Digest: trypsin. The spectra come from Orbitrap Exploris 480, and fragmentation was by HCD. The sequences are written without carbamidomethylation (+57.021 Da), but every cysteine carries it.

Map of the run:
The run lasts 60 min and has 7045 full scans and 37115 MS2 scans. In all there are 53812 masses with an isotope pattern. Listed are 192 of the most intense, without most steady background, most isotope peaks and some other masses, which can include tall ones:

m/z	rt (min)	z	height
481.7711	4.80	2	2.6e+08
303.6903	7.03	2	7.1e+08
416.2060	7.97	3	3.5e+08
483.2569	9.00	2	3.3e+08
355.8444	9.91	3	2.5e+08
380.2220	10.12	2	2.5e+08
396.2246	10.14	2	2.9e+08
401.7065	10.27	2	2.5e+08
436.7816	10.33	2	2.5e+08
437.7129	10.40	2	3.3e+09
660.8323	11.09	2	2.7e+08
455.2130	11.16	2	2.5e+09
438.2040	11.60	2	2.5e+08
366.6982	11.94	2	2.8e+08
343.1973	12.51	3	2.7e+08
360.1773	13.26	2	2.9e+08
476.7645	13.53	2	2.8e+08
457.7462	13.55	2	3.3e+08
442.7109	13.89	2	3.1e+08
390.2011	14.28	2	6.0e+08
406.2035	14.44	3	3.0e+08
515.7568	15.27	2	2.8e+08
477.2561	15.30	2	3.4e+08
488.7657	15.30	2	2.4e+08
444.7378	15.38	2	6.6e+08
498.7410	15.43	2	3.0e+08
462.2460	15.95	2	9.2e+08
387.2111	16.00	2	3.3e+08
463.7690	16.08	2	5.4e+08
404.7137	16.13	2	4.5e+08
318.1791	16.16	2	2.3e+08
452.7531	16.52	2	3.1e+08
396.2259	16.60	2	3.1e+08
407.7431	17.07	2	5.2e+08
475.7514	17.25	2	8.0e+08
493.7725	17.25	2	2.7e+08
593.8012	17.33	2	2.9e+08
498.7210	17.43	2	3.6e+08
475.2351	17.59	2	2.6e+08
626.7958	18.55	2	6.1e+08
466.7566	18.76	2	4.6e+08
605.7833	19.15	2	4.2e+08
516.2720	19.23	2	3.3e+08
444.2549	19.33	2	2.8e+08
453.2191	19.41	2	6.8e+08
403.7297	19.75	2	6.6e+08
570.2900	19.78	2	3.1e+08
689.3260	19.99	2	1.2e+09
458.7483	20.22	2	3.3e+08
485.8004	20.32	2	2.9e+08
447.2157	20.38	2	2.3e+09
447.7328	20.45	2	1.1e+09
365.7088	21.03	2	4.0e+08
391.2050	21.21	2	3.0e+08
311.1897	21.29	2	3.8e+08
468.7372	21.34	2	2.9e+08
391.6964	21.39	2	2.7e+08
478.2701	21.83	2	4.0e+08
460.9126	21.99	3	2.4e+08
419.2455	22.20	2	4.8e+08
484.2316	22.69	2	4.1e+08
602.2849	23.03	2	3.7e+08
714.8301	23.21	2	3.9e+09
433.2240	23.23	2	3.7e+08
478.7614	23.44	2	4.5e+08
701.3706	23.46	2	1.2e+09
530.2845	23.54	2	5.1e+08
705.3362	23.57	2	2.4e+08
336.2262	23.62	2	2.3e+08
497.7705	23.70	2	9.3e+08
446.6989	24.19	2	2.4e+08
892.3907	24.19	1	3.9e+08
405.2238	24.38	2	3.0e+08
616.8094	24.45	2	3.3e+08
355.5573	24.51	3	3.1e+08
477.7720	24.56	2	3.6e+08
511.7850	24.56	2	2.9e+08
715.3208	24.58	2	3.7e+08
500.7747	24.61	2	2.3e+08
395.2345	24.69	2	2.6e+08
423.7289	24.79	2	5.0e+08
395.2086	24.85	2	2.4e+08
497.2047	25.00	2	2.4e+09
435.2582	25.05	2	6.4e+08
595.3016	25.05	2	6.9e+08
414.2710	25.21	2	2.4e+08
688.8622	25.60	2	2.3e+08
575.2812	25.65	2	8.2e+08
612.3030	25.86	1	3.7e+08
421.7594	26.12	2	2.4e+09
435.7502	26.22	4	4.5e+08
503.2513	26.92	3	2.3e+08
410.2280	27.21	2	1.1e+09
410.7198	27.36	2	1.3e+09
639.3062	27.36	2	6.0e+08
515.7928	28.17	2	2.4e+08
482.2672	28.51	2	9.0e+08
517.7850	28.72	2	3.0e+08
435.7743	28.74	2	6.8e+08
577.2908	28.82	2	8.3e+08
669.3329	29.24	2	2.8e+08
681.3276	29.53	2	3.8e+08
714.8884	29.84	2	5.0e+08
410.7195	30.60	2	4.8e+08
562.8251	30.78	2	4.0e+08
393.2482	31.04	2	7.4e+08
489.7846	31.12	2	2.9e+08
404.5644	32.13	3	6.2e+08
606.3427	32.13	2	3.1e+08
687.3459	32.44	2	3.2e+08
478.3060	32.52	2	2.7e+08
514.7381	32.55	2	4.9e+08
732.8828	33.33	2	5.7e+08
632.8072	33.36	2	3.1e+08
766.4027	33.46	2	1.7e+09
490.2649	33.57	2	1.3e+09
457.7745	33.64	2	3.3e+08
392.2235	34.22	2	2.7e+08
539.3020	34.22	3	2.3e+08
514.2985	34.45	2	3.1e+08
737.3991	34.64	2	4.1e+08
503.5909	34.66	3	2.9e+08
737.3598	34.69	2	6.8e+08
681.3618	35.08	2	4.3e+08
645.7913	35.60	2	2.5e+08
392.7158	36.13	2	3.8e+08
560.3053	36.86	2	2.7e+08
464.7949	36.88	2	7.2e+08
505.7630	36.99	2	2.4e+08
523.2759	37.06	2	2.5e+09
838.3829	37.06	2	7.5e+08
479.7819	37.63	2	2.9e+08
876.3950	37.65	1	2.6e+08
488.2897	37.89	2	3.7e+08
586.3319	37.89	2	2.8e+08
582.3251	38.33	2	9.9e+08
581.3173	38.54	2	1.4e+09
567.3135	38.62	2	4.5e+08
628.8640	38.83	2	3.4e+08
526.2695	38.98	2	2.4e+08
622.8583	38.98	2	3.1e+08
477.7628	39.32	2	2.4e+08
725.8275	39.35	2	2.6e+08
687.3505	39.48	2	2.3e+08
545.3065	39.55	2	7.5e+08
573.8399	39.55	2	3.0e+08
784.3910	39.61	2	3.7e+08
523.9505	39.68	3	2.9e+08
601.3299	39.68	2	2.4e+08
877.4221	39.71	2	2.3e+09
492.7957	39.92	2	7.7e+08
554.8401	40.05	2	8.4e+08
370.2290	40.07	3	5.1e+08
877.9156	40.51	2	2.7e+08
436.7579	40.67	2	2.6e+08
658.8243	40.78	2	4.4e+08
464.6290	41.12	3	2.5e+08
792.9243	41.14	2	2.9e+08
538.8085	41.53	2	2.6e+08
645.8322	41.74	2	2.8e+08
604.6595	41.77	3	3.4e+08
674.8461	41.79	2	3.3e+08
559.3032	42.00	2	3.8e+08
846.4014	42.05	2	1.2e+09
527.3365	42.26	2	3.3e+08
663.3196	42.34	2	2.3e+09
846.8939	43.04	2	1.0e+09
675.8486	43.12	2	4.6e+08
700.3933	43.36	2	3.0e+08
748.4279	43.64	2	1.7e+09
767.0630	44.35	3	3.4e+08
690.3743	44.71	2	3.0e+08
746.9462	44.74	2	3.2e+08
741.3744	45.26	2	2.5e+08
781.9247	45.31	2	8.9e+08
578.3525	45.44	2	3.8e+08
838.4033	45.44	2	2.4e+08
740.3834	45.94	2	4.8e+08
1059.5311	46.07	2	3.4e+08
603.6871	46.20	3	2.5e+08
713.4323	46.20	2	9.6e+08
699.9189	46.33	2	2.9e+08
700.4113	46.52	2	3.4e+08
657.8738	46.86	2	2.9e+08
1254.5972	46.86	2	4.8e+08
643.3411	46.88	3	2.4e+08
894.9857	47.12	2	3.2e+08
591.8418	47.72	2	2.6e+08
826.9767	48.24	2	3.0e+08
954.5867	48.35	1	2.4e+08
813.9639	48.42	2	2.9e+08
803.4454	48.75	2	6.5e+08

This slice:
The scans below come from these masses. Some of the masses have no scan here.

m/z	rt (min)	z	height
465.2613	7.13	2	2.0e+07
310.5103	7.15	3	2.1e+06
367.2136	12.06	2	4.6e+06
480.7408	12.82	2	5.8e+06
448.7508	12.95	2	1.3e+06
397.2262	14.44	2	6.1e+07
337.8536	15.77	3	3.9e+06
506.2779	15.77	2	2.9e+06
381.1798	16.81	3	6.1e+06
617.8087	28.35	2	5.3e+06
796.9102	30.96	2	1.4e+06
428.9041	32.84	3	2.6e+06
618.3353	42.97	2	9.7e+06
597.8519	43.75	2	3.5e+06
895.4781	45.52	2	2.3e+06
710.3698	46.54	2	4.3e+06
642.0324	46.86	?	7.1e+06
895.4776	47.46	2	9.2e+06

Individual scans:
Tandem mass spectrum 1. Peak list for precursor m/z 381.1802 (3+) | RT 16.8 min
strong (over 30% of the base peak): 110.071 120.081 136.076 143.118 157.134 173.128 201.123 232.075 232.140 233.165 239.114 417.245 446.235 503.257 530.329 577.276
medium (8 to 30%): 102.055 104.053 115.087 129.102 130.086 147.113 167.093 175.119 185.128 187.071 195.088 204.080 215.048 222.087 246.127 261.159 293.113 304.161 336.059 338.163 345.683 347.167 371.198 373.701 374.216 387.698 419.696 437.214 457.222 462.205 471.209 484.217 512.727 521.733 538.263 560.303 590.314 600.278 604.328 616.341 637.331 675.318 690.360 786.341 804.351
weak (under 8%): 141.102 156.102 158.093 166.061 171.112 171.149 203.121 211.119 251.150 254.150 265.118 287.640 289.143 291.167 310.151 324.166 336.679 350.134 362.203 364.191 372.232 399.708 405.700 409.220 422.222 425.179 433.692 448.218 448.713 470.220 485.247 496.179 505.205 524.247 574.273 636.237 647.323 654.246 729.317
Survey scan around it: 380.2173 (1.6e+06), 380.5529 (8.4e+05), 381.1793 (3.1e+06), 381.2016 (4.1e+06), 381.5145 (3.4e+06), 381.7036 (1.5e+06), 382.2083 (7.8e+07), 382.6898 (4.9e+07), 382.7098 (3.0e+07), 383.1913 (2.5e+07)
Best match: VTHADLHYEG
Chance of being right: 0.99
Explained peaks:
505.21 → y4
804.35 → y7 +ADL
471.21 → y8(2+) +H
521.73 → y9(2+) +T
201.12 → b2 +VT
409.22 → b4 +HA
524.25 → b5 +D
637.33 → b6 +L
387.70 → b7(2+) +H
187.07 → y2-H2O
350.13 → y3-H2O
600.28 → y5-H2O
786.34 → y7-H2O
462.21 → y8-H2O(2+)
512.73 → y9-H2O(2+)
173.13 → a2
310.15 → internal THA
425.18 → internal THAD
437.21 → internal HADL
102.06 → immonium E
110.07 → immonium H
136.08 → immonium Y

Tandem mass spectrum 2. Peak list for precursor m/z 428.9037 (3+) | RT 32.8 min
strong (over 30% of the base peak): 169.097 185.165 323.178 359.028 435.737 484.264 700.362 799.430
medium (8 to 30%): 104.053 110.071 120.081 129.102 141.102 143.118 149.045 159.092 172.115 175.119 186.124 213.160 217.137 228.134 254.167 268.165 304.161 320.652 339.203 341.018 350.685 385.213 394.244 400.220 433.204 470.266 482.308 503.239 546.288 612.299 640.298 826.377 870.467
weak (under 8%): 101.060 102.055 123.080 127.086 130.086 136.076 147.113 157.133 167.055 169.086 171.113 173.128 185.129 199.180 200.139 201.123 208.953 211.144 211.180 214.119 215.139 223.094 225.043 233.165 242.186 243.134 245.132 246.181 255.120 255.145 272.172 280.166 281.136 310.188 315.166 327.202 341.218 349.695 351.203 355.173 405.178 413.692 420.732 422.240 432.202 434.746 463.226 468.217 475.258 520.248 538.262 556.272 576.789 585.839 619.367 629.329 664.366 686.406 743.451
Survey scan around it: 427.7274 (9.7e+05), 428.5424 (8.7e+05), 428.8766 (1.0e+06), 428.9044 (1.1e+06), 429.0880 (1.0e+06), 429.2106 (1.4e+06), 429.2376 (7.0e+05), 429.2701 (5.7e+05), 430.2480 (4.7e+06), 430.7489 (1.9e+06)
Best match: unknown

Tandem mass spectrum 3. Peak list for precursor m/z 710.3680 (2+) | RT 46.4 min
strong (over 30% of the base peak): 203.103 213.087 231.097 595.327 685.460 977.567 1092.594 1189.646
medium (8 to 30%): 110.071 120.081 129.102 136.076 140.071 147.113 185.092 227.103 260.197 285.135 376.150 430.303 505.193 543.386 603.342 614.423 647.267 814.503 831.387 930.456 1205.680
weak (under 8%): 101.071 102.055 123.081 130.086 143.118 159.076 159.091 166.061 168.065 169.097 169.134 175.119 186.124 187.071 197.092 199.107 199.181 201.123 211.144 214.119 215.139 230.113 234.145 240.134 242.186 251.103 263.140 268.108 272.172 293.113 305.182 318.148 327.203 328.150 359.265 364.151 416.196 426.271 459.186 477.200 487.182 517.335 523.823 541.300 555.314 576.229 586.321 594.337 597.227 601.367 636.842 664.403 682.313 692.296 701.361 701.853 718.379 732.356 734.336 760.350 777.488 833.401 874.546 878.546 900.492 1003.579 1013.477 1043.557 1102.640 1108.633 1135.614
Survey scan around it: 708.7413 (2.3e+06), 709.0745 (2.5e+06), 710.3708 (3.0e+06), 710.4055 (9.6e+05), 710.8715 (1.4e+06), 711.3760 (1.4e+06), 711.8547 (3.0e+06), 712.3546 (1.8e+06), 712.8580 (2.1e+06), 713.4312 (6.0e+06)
Best match: TEPDYEAALAVLK
Chance of being right: 0.99
Explained peaks:
147.11 → y1 +K
260.20 → y2 +L
359.27 → y3 +V
430.30 → y4 +A
543.39 → y5 +L
614.42 → y6 +A
685.46 → y7 +A
814.50 → y8 +E
977.57 → y9 +Y
1092.59 → y10 +D
1189.65 → y11 +P
595.33 → y11(2+)
231.10 → b2 +TE
328.15 → b3 +P
129.10 → y1-H2O
130.09 → y1-NH3
242.19 → y2-H2O
586.32 → y11-H2O(2+)
213.09 → b2-H2O
203.10 → a2
701.36 → parent-H2O(2+)
701.85 → parent-NH3(2+)
199.11 → internal EP-CO
227.10 → internal EP
293.11 → internal YE
327.20 → internal AALA
364.15 → internal YEA
376.15 → internal PDY
505.19 → internal EPDY
576.23 → internal PDYEA
647.27 → internal PDYEAA
102.06 → immonium E
136.08 → immonium Y

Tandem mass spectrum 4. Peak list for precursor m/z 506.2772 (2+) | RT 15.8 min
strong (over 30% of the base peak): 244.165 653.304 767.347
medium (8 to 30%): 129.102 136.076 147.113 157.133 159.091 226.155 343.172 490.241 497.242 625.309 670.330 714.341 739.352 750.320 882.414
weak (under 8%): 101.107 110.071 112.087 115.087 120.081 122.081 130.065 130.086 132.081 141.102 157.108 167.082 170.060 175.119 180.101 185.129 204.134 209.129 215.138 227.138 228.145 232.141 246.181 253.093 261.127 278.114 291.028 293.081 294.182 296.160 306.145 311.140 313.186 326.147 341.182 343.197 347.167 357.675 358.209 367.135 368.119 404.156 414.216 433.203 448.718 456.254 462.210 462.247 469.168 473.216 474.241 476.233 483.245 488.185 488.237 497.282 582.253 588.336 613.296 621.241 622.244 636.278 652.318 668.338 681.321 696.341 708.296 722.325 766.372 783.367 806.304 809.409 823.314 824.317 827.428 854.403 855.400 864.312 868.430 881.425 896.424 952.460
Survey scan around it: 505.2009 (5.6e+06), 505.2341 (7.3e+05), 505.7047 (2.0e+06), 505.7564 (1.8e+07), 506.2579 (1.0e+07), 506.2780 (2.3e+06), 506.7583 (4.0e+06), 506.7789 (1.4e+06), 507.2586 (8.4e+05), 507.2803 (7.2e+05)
Best match: ALLTHDDVK
Chance of being right: 0.90
Explained peaks:
147.11 → y1 +K
246.18 → y2 +V
476.23 → y4 +DD
613.30 → y5 +H
714.34 → y6 +T
357.68 → y6(2+)
827.43 → y7 +L
414.22 → y7(2+)
185.13 → b2 +AL
766.37 → b7
129.10 → y1-H2O
130.09 → y1-NH3
343.20 → y3-H2O
809.41 → y7-H2O
462.25 → y8-NH3(2+)
157.13 → a2
101.11 → immonium K
110.07 → immonium H

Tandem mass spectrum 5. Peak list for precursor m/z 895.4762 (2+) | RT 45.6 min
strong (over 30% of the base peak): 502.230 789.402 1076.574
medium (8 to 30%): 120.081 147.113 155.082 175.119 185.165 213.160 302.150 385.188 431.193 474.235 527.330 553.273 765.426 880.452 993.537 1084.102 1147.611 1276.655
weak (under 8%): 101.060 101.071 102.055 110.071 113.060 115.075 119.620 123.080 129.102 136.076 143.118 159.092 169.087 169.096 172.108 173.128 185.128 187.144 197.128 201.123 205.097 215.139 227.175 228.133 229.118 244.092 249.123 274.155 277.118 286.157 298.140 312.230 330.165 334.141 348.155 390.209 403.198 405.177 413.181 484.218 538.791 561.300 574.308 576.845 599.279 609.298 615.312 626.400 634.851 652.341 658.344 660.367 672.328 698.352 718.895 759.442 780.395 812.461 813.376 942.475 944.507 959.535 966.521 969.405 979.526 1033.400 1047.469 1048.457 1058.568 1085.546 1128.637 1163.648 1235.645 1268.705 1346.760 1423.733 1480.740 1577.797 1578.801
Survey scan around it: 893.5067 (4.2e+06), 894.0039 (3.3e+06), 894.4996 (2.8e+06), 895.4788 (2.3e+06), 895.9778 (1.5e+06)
Best match: LVPGFEAPVN[Deamidated]LVYSQR
Chance of being right: 0.99
Explained peaks:
175.12 → y1 +R
390.21 → y3 +SQ
553.27 → y4 +Y
652.34 → y5 +V
765.43 → y6 +L
880.45 → y7 +N[Deamidated]
979.53 → y8 +V
1076.57 → y9 +P
538.79 → y9(2+)
1147.61 → y10 +A
574.31 → y10(2+)
1276.66 → y11 +E
1423.73 → y12 +F
1480.74 → y13 +G
1577.80 → y14 +P
789.40 → y14(2+)
213.16 → b2 +LV
1058.57 → y9-H2O
780.40 → y14-H2O(2+)
185.17 → a2
155.08 → internal PG
169.10 → internal AP
197.13 → internal VP
201.12 → internal N[Deamidated]L-CO
205.10 → internal GF
229.12 → internal N[Deamidated]L
249.12 → internal FE-CO
277.12 → internal FE
298.14 → internal EAP
302.15 → internal PGF
334.14 → internal GFE
348.16 → internal FEA
405.18 → internal GFEA
431.19 → internal PGFE
502.23 → internal PGFEA
599.28 → internal PGFEAP
101.07 → immonium Q
102.06 → immonium E
120.08 → immonium F
136.08 → immonium Y
1578.80 → y14 13C

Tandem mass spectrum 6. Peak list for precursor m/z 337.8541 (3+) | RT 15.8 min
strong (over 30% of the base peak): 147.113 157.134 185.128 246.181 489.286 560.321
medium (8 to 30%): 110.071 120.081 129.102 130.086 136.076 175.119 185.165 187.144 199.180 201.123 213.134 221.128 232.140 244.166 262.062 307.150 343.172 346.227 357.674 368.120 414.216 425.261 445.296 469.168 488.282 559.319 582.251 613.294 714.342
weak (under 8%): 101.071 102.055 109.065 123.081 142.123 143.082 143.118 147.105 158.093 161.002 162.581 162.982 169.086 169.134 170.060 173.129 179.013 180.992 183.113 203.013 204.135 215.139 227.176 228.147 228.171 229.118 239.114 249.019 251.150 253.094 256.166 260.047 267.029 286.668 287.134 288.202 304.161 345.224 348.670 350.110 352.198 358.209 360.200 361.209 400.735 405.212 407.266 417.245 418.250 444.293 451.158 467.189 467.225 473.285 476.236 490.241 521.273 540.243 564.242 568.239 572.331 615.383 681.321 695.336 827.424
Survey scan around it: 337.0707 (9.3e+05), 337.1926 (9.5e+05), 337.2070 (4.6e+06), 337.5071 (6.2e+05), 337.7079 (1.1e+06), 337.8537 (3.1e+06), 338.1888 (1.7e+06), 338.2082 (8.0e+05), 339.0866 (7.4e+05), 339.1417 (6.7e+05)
The same neutral mass as scan 4, in a different charge state and at about the same time. The peaks in common include scan 4's y1, y2, y4, y5, y6, y6(2+), y7 and y7(2+).
Best match: ALLTHDDVK
Chance of being right: 0.99
Explained peaks:
147.11 → y1 +K
246.18 → y2 +V
361.21 → y3 +D
476.24 → y4 +D
613.29 → y5 +H
307.15 → y5(2+)
714.34 → y6 +T
357.67 → y6(2+)
827.42 → y7 +L
414.22 → y7(2+)
185.13 → b2 +AL
129.10 → y1-H2O
130.09 → y1-NH3
228.17 → y2-H2O
348.67 → y6-H2O(2+)
405.21 → y7-H2O(2+)
157.13 → a2
352.20 → internal LTH
368.12 → internal HDD
467.19 → internal HDDV
467.23 → internal LTHD
469.17 → internal THDD
110.07 → immonium H

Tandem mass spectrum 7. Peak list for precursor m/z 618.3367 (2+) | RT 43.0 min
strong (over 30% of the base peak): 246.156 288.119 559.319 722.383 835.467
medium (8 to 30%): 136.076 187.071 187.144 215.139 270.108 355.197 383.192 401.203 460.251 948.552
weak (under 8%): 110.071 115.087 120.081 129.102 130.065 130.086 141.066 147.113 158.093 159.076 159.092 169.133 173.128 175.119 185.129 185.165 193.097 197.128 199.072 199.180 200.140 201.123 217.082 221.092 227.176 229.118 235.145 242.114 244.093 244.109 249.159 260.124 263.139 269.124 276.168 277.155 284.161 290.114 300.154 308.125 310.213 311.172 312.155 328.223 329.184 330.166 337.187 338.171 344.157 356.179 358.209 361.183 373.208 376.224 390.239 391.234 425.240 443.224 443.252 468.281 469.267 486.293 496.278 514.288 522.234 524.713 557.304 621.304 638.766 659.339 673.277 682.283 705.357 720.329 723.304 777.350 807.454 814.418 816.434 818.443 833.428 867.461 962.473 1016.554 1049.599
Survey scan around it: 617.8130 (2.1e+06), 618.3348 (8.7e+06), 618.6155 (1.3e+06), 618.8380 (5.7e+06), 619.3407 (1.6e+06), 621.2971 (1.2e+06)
Best match: ADTLLYVVDAR
Chance of being right: 0.99
Explained peaks:
175.12 → y1 +R
246.16 → y2 +A
361.18 → y3 +D
460.25 → y4 +V
559.32 → y5 +V
722.38 → y6 +Y
835.47 → y7 +L
948.55 → y8 +L
1049.60 → y9 +T
187.07 → b2 +AD
288.12 → b3 +T
401.20 → b4 +L
514.29 → b5 +L
158.09 → y1-NH3
344.16 → y3-NH3
443.22 → y4-NH3
705.36 → y6-NH3
818.44 → y7-NH3
270.11 → b3-H2O
383.19 → b4-H2O
496.28 → b5-H2O
659.34 → b6-H2O
159.08 → a2
260.12 → a3
373.21 → a4
486.29 → a5
187.14 → internal TL-CO
197.13 → internal TL-H2O
199.07 → internal DT-H2O
199.18 → internal LL-CO
215.14 → internal TL
217.08 → internal DT
227.18 → internal LL
235.15 → internal YV-CO
249.16 → internal LY-CO
263.14 → internal YV
277.16 → internal LY
310.21 → internal TLL-H2O
312.16 → internal DTL-H2O
328.22 → internal TLL
330.17 → internal DTL
376.22 → internal LYV
390.24 → internal LLY
443.25 → internal DTLL
136.08 → immonium Y

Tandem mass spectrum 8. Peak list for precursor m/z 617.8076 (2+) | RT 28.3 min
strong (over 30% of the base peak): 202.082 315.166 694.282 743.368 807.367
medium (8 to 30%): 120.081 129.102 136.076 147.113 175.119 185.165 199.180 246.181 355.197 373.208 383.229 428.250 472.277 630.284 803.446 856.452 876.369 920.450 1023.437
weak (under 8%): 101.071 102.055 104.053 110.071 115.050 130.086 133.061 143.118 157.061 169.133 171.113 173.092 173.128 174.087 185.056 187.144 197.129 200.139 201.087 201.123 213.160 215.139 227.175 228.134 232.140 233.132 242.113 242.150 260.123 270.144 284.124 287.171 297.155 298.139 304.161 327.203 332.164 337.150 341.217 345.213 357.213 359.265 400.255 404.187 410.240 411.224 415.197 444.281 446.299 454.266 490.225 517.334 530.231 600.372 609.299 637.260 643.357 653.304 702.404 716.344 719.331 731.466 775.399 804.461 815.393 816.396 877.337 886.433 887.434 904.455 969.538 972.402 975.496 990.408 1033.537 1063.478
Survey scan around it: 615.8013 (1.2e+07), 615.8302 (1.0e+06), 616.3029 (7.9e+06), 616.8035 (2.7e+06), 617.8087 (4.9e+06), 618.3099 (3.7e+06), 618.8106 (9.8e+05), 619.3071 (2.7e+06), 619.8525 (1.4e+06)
Best match: SNLILGM[Oxidation]GEER
Chance of being right: 0.99
Explained peaks:
175.12 → y1 +R
304.16 → y2 +E
490.23 → y4 +GE
637.26 → y5 +M[Oxidation]
694.28 → y6 +G
807.37 → y7 +L
404.19 → y7(2+)
920.45 → y8 +I
1033.54 → y9 +L
202.08 → b2 +SN
315.17 → b3 +L
428.25 → b4 +I
415.20 → y3-H2O
630.28 → y6-CH4SO
743.37 → y7-CH4SO
856.45 → y8-CH4SO
969.54 → y9-CH4SO
185.06 → b2-NH3
297.16 → b3-H2O
298.14 → b3-NH3
410.24 → b4-H2O
411.22 → b4-NH3
174.09 → a2
287.17 → a3
400.26 → a4
609.30 → parent-NH3(2+)
143.12 → internal LG-CO
171.11 → internal LG
199.18 → internal LI-CO
200.14 → internal NL-CO
227.18 → internal LI
228.13 → internal NL
341.22 → internal NLI
102.06 → immonium E
104.05 → immonium M

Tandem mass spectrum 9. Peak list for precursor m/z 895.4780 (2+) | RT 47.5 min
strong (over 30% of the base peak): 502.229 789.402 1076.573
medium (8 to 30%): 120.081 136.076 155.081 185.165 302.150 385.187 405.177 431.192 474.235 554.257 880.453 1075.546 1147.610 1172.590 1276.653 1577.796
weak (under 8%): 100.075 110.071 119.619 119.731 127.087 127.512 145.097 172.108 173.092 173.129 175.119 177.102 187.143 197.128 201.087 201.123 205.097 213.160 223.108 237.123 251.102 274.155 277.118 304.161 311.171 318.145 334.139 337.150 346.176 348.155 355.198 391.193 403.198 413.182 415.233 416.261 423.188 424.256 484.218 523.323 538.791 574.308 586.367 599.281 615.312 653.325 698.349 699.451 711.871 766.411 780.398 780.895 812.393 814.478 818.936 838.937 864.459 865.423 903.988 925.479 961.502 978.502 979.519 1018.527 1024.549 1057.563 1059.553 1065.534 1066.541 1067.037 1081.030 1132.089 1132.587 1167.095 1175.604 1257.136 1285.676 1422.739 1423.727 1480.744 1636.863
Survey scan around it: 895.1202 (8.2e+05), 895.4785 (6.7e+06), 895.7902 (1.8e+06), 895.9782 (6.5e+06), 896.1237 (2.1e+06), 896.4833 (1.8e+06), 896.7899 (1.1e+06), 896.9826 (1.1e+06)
The same precursor as scan 5, but 2 min later. A modification may sit on another residue here, which would move the fragments between the two sites. Recurring here: scan 5's y9(2+), y10, y10(2+), y11, y12, y13, y14 and y14(2+).
Best match: LVPGFEAPVNLVYSQ[Deamidated]R
Chance of being right: 0.99
Explained peaks:
175.12 → y1 +R
304.16 → y2 +Q[Deamidated]
391.19 → y3 +S
554.26 → y4 +Y
653.33 → y5 +V
766.41 → y6 +L
880.45 → y7 +N
979.52 → y8 +V
1076.57 → y9 +P
538.79 → y9(2+)
1147.61 → y10 +A
574.31 → y10(2+)
1276.65 → y11 +E
1423.73 → y12 +F
1480.74 → y13 +G
1577.80 → y14 +P
789.40 → y14(2+)
838.94 → y15(2+) +V
213.16 → b2 +LV
1024.55 → b10
961.50 → y8-H2O
1059.55 → y9-NH3
780.40 → y14-H2O(2+)
780.90 → y14-NH3(2+)
185.17 → a2
127.09 → internal PG-CO
155.08 → internal PG
173.09 → internal EA-CO
177.10 → internal GF-CO
197.13 → internal VP
201.09 → internal EA
205.10 → internal GF
223.11 → internal YS-CO
251.10 → internal YS
277.12 → internal FE
302.15 → internal PGF
311.17 → internal PVN
334.14 → internal GFE
348.16 → internal FEA
405.18 → internal GFEA
424.26 → internal PVNL
431.19 → internal PGFE
502.23 → internal PGFEA
523.32 → internal PVNLV
599.28 → internal PGFEAP
120.08 → immonium F
136.08 → immonium Y

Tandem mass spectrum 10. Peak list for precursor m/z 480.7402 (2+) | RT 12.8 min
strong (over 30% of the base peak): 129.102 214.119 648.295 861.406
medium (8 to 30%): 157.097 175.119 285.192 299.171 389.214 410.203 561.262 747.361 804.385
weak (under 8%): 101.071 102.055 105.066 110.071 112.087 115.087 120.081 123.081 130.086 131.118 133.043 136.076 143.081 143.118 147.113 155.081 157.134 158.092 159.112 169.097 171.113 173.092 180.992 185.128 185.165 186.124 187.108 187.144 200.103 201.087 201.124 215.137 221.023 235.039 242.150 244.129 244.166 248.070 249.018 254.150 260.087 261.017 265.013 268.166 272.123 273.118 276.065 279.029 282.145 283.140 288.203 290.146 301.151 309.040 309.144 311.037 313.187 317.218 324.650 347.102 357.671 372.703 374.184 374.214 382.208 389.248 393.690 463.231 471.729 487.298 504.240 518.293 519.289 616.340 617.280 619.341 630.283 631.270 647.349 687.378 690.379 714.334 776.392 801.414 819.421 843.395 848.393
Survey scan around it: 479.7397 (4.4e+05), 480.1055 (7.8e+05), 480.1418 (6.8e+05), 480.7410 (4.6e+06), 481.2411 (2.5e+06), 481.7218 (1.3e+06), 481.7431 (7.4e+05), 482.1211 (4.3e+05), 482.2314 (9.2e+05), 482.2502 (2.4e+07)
Best match: VGGVSGDVDR
Chance of being right: 0.99
Explained peaks:
175.12 → y1 +R
290.15 → y2 +D
389.21 → y3 +V
504.24 → y4 +D
561.26 → y5 +G
648.30 → y6 +S
324.65 → y6(2+)
747.36 → y7 +V
374.18 → y7(2+)
804.39 → y8 +G
861.41 → y9 +G
157.10 → b2 +VG
214.12 → b3 +G
313.19 → b4 +V
158.09 → y1-NH3
273.12 → y2-NH3
630.28 → y6-H2O
631.27 → y6-NH3
393.69 → y8-H2O(2+)
843.40 → y9-H2O
382.21 → b5-H2O
129.10 → a2
186.12 → a3
285.19 → a4
159.11 → internal VS-CO
169.10 → internal VS-H2O
187.11 → internal VS
244.13 → internal GVS
260.09 → internal SGD
272.12 → internal GDV
301.15 → internal GGVS
112.09 → immonium R-NH3

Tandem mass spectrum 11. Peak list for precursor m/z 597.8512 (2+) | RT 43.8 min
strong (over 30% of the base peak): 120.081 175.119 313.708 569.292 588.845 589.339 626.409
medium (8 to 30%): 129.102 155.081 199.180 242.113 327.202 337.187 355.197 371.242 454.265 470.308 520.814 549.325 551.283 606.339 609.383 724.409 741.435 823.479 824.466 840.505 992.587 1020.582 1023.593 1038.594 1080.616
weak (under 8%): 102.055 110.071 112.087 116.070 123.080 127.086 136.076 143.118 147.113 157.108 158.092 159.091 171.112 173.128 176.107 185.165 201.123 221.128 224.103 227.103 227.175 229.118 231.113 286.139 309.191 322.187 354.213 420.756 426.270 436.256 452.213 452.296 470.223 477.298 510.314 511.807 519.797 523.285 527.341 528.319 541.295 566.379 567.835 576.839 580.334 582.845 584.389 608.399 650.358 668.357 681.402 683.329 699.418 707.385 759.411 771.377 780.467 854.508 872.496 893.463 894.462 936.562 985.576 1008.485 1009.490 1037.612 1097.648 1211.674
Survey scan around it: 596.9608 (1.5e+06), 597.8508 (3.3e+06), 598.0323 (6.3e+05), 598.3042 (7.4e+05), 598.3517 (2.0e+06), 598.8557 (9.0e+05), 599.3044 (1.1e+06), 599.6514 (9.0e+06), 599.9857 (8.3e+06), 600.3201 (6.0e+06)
Best match: none found

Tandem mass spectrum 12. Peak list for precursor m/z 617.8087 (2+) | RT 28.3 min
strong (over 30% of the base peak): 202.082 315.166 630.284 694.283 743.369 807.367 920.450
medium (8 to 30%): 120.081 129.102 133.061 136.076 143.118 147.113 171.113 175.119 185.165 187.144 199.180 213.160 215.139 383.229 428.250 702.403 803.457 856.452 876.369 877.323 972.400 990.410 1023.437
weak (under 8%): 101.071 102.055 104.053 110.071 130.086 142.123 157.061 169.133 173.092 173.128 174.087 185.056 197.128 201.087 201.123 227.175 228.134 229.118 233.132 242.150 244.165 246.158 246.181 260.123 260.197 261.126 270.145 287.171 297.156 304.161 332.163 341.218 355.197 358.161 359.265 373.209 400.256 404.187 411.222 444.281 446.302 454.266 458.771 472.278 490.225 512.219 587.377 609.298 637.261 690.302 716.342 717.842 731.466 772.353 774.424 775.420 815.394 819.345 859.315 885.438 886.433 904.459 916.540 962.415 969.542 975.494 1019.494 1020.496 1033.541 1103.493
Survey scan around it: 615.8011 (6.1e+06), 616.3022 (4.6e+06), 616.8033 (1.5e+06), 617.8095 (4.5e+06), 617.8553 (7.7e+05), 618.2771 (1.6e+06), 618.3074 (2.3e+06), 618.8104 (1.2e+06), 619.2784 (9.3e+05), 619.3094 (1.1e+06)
Same precursor as scan 8 and at about the same time. Shared peaks include scan 8's y2, y4, y5, y6, y7, y7(2+), y8 and y9.
Best match: SNLILGM[Oxidation]GEER
Chance of being right: 0.99
Explained peaks:
175.12 → y1 +R
304.16 → y2 +E
490.23 → y4 +GE
637.26 → y5 +M[Oxidation]
694.28 → y6 +G
807.37 → y7 +L
404.19 → y7(2+)
920.45 → y8 +I
1033.54 → y9 +L
202.08 → b2 +SN
315.17 → b3 +L
428.25 → b4 +I
630.28 → y6-CH4SO
743.37 → y7-CH4SO
856.45 → y8-CH4SO
969.54 → y9-CH4SO
185.06 → b2-NH3
297.16 → b3-H2O
411.22 → b4-NH3
174.09 → a2
287.17 → a3
400.26 → a4
609.30 → parent-NH3(2+)
143.12 → internal LG-CO
171.11 → internal LG
199.18 → internal LI-CO
227.18 → internal LI
228.13 → internal NL
341.22 → internal NLI
102.06 → immonium E
104.05 → immonium M

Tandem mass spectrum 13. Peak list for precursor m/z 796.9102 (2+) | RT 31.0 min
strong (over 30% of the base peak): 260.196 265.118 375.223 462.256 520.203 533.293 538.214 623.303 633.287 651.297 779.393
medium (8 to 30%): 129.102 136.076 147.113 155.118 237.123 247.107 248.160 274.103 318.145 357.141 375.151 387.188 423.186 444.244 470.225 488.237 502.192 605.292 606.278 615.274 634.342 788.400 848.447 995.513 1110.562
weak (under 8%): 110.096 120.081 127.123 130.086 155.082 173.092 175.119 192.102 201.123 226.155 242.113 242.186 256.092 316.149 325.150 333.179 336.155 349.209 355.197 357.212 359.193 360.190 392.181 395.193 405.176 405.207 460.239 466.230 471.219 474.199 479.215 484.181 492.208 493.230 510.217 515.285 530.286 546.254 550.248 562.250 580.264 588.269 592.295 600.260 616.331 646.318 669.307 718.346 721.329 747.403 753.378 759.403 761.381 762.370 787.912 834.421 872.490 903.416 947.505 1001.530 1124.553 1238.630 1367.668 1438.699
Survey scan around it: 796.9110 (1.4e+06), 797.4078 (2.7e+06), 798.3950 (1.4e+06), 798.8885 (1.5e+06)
Best match: [Delta:H(2)C(2)]-KAEQYLLENETTK
Chance of being right: 0.65
Close rivals: other [0.35]
Explained peaks:
147.11 → y1 +K
248.16 → y2 +T
349.21 → y3 +T
592.30 → y5 +NE
721.33 → y6 +E
834.42 → y7 +L
947.51 → y8 +L
1110.56 → y9 +Y
1238.63 → y10 +Q
1367.67 → y11 +E
1438.70 → y12 +A
155.12 → b1 +[Delta:H(2)C(2)]-K
226.16 → b2 +A
355.20 → b3 +E
646.32 → b5 +QY
759.40 → b6 +L
872.49 → b7 +L
1001.53 → b8 +E
129.10 → y1-H2O
130.09 → y1-NH3
460.24 → y4-H2O
466.23 → b4-NH3
127.12 → a1
787.91 → parent-H2O(2+)
788.40 → parent-NH3(2+)
136.08 → immonium Y

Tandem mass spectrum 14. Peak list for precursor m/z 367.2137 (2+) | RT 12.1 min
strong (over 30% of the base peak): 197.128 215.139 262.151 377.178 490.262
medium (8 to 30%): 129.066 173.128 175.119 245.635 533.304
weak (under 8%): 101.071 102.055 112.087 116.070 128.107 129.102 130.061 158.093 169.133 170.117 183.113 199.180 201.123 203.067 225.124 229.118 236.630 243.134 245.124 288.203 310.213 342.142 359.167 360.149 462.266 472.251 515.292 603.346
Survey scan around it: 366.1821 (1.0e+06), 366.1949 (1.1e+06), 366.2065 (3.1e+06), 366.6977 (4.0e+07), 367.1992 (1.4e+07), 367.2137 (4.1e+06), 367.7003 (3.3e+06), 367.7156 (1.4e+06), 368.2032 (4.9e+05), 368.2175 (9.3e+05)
Best match: TVASLSR
Chance of being right: 0.35
Close rivals: SLASLSR [0.10]; VTTLGSR [0.05]; other [0.50]
More than one sequence is compatible with the scan.
Explained peaks for the leading candidate:
175.12 → y1 +R
262.15 → y2 +S
462.27 → y4 +SL
533.30 → y5 +A
201.12 → b2 +TV
158.09 → y1-NH3
245.12 → y2-NH3
515.29 → y5-H2O
183.11 → b2-H2O
173.13 → a2
112.09 → immonium R-NH3

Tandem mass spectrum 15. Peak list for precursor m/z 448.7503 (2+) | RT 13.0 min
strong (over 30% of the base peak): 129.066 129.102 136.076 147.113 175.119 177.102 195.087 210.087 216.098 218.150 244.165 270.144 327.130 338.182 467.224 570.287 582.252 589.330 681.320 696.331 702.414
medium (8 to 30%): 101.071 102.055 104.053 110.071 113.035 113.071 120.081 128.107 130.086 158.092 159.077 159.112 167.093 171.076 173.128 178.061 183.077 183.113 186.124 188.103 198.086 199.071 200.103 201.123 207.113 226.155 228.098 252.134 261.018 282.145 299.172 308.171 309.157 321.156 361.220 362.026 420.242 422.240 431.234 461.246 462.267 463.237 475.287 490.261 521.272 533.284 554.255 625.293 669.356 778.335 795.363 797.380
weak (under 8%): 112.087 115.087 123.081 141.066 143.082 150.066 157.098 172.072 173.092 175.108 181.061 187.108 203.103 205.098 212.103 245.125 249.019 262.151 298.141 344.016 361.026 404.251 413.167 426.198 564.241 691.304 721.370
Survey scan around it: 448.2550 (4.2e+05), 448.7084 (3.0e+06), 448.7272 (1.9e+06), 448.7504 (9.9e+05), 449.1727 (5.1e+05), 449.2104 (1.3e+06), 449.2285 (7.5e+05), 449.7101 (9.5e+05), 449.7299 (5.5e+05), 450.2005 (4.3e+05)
Best match: GHLVEVSR
Chance of being right: 0.99
Explained peaks:
175.12 → y1 +R
262.15 → y2 +S
361.22 → y3 +V
490.26 → y4 +E
589.33 → y5 +V
702.41 → y6 +L
420.24 → y7(2+) +H
195.09 → b2 +GH
308.17 → b3 +L
158.09 → y1-NH3
245.13 → y2-NH3
167.09 → a2
102.06 → immonium E
110.07 → immonium H
112.09 → immonium R-NH3
Apparently also in the isolation window: TNVDEYR (2+), giving b2 216.10, y2 338.18, y3 467.22, y4 582.25, y5 681.32, y6 795.36

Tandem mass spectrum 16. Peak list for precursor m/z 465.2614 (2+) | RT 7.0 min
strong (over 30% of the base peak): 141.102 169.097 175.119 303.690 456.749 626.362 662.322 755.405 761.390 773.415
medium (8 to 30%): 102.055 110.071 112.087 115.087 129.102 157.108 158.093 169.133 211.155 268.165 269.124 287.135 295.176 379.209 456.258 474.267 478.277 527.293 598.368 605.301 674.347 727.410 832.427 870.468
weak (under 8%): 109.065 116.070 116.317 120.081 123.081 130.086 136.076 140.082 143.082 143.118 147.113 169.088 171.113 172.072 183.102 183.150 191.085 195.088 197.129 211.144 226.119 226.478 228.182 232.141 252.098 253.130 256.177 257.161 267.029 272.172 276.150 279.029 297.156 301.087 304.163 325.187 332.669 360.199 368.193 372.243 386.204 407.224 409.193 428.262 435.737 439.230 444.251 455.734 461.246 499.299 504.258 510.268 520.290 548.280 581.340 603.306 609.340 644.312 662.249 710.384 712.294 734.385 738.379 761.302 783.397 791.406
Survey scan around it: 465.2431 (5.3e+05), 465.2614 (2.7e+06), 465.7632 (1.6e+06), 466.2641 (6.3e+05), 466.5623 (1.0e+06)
Best match: RVAEAVER
Chance of being right: 0.99
Explained peaks:
175.12 → y1 +R
304.16 → y2 +E
474.27 → y4 +AV
603.31 → y5 +E
674.35 → y6 +A
773.42 → y7 +V
256.18 → b2 +RV
456.26 → b4 +AE
527.29 → b5 +A
626.36 → b6 +V
755.41 → b7 +E
157.11 → y1-H2O
158.09 → y1-NH3
287.14 → y2-NH3
386.20 → y3-NH3
439.23 → b4-NH3
510.27 → b5-NH3
609.34 → b6-NH3
738.38 → b7-NH3
228.18 → a2
428.26 → a4
499.30 → a5
598.37 → a6
727.41 → a7
456.75 → parent-NH3(2+)
102.06 → immonium E
112.09 → immonium R-NH3

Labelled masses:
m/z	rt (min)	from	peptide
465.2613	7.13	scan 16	RVAEAVER
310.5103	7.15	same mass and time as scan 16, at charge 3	RVAEAVER
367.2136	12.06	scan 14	TVASLSR (only a guess)
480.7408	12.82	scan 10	VGGVSGDVDR
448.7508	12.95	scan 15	GHLVEVSR
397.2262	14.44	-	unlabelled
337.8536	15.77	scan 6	ALLTHDDVK
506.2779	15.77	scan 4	ALLTHDDVK
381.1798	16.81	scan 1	VTHADLHYEG
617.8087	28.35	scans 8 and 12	SNLILGM[Oxidation]GEER
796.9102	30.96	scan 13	[Delta:H(2)C(2)]-KAEQYLLENETTK (uncertain)
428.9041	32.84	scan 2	unlabelled
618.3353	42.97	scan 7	ADTLLYVVDAR
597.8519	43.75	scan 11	unlabelled
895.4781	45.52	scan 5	LVPGFEAPVN[Deamidated]LVYSQR
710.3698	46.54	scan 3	TEPDYEAALAVLK
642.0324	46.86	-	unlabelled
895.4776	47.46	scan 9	LVPGFEAPVNLVYSQ[Deamidated]R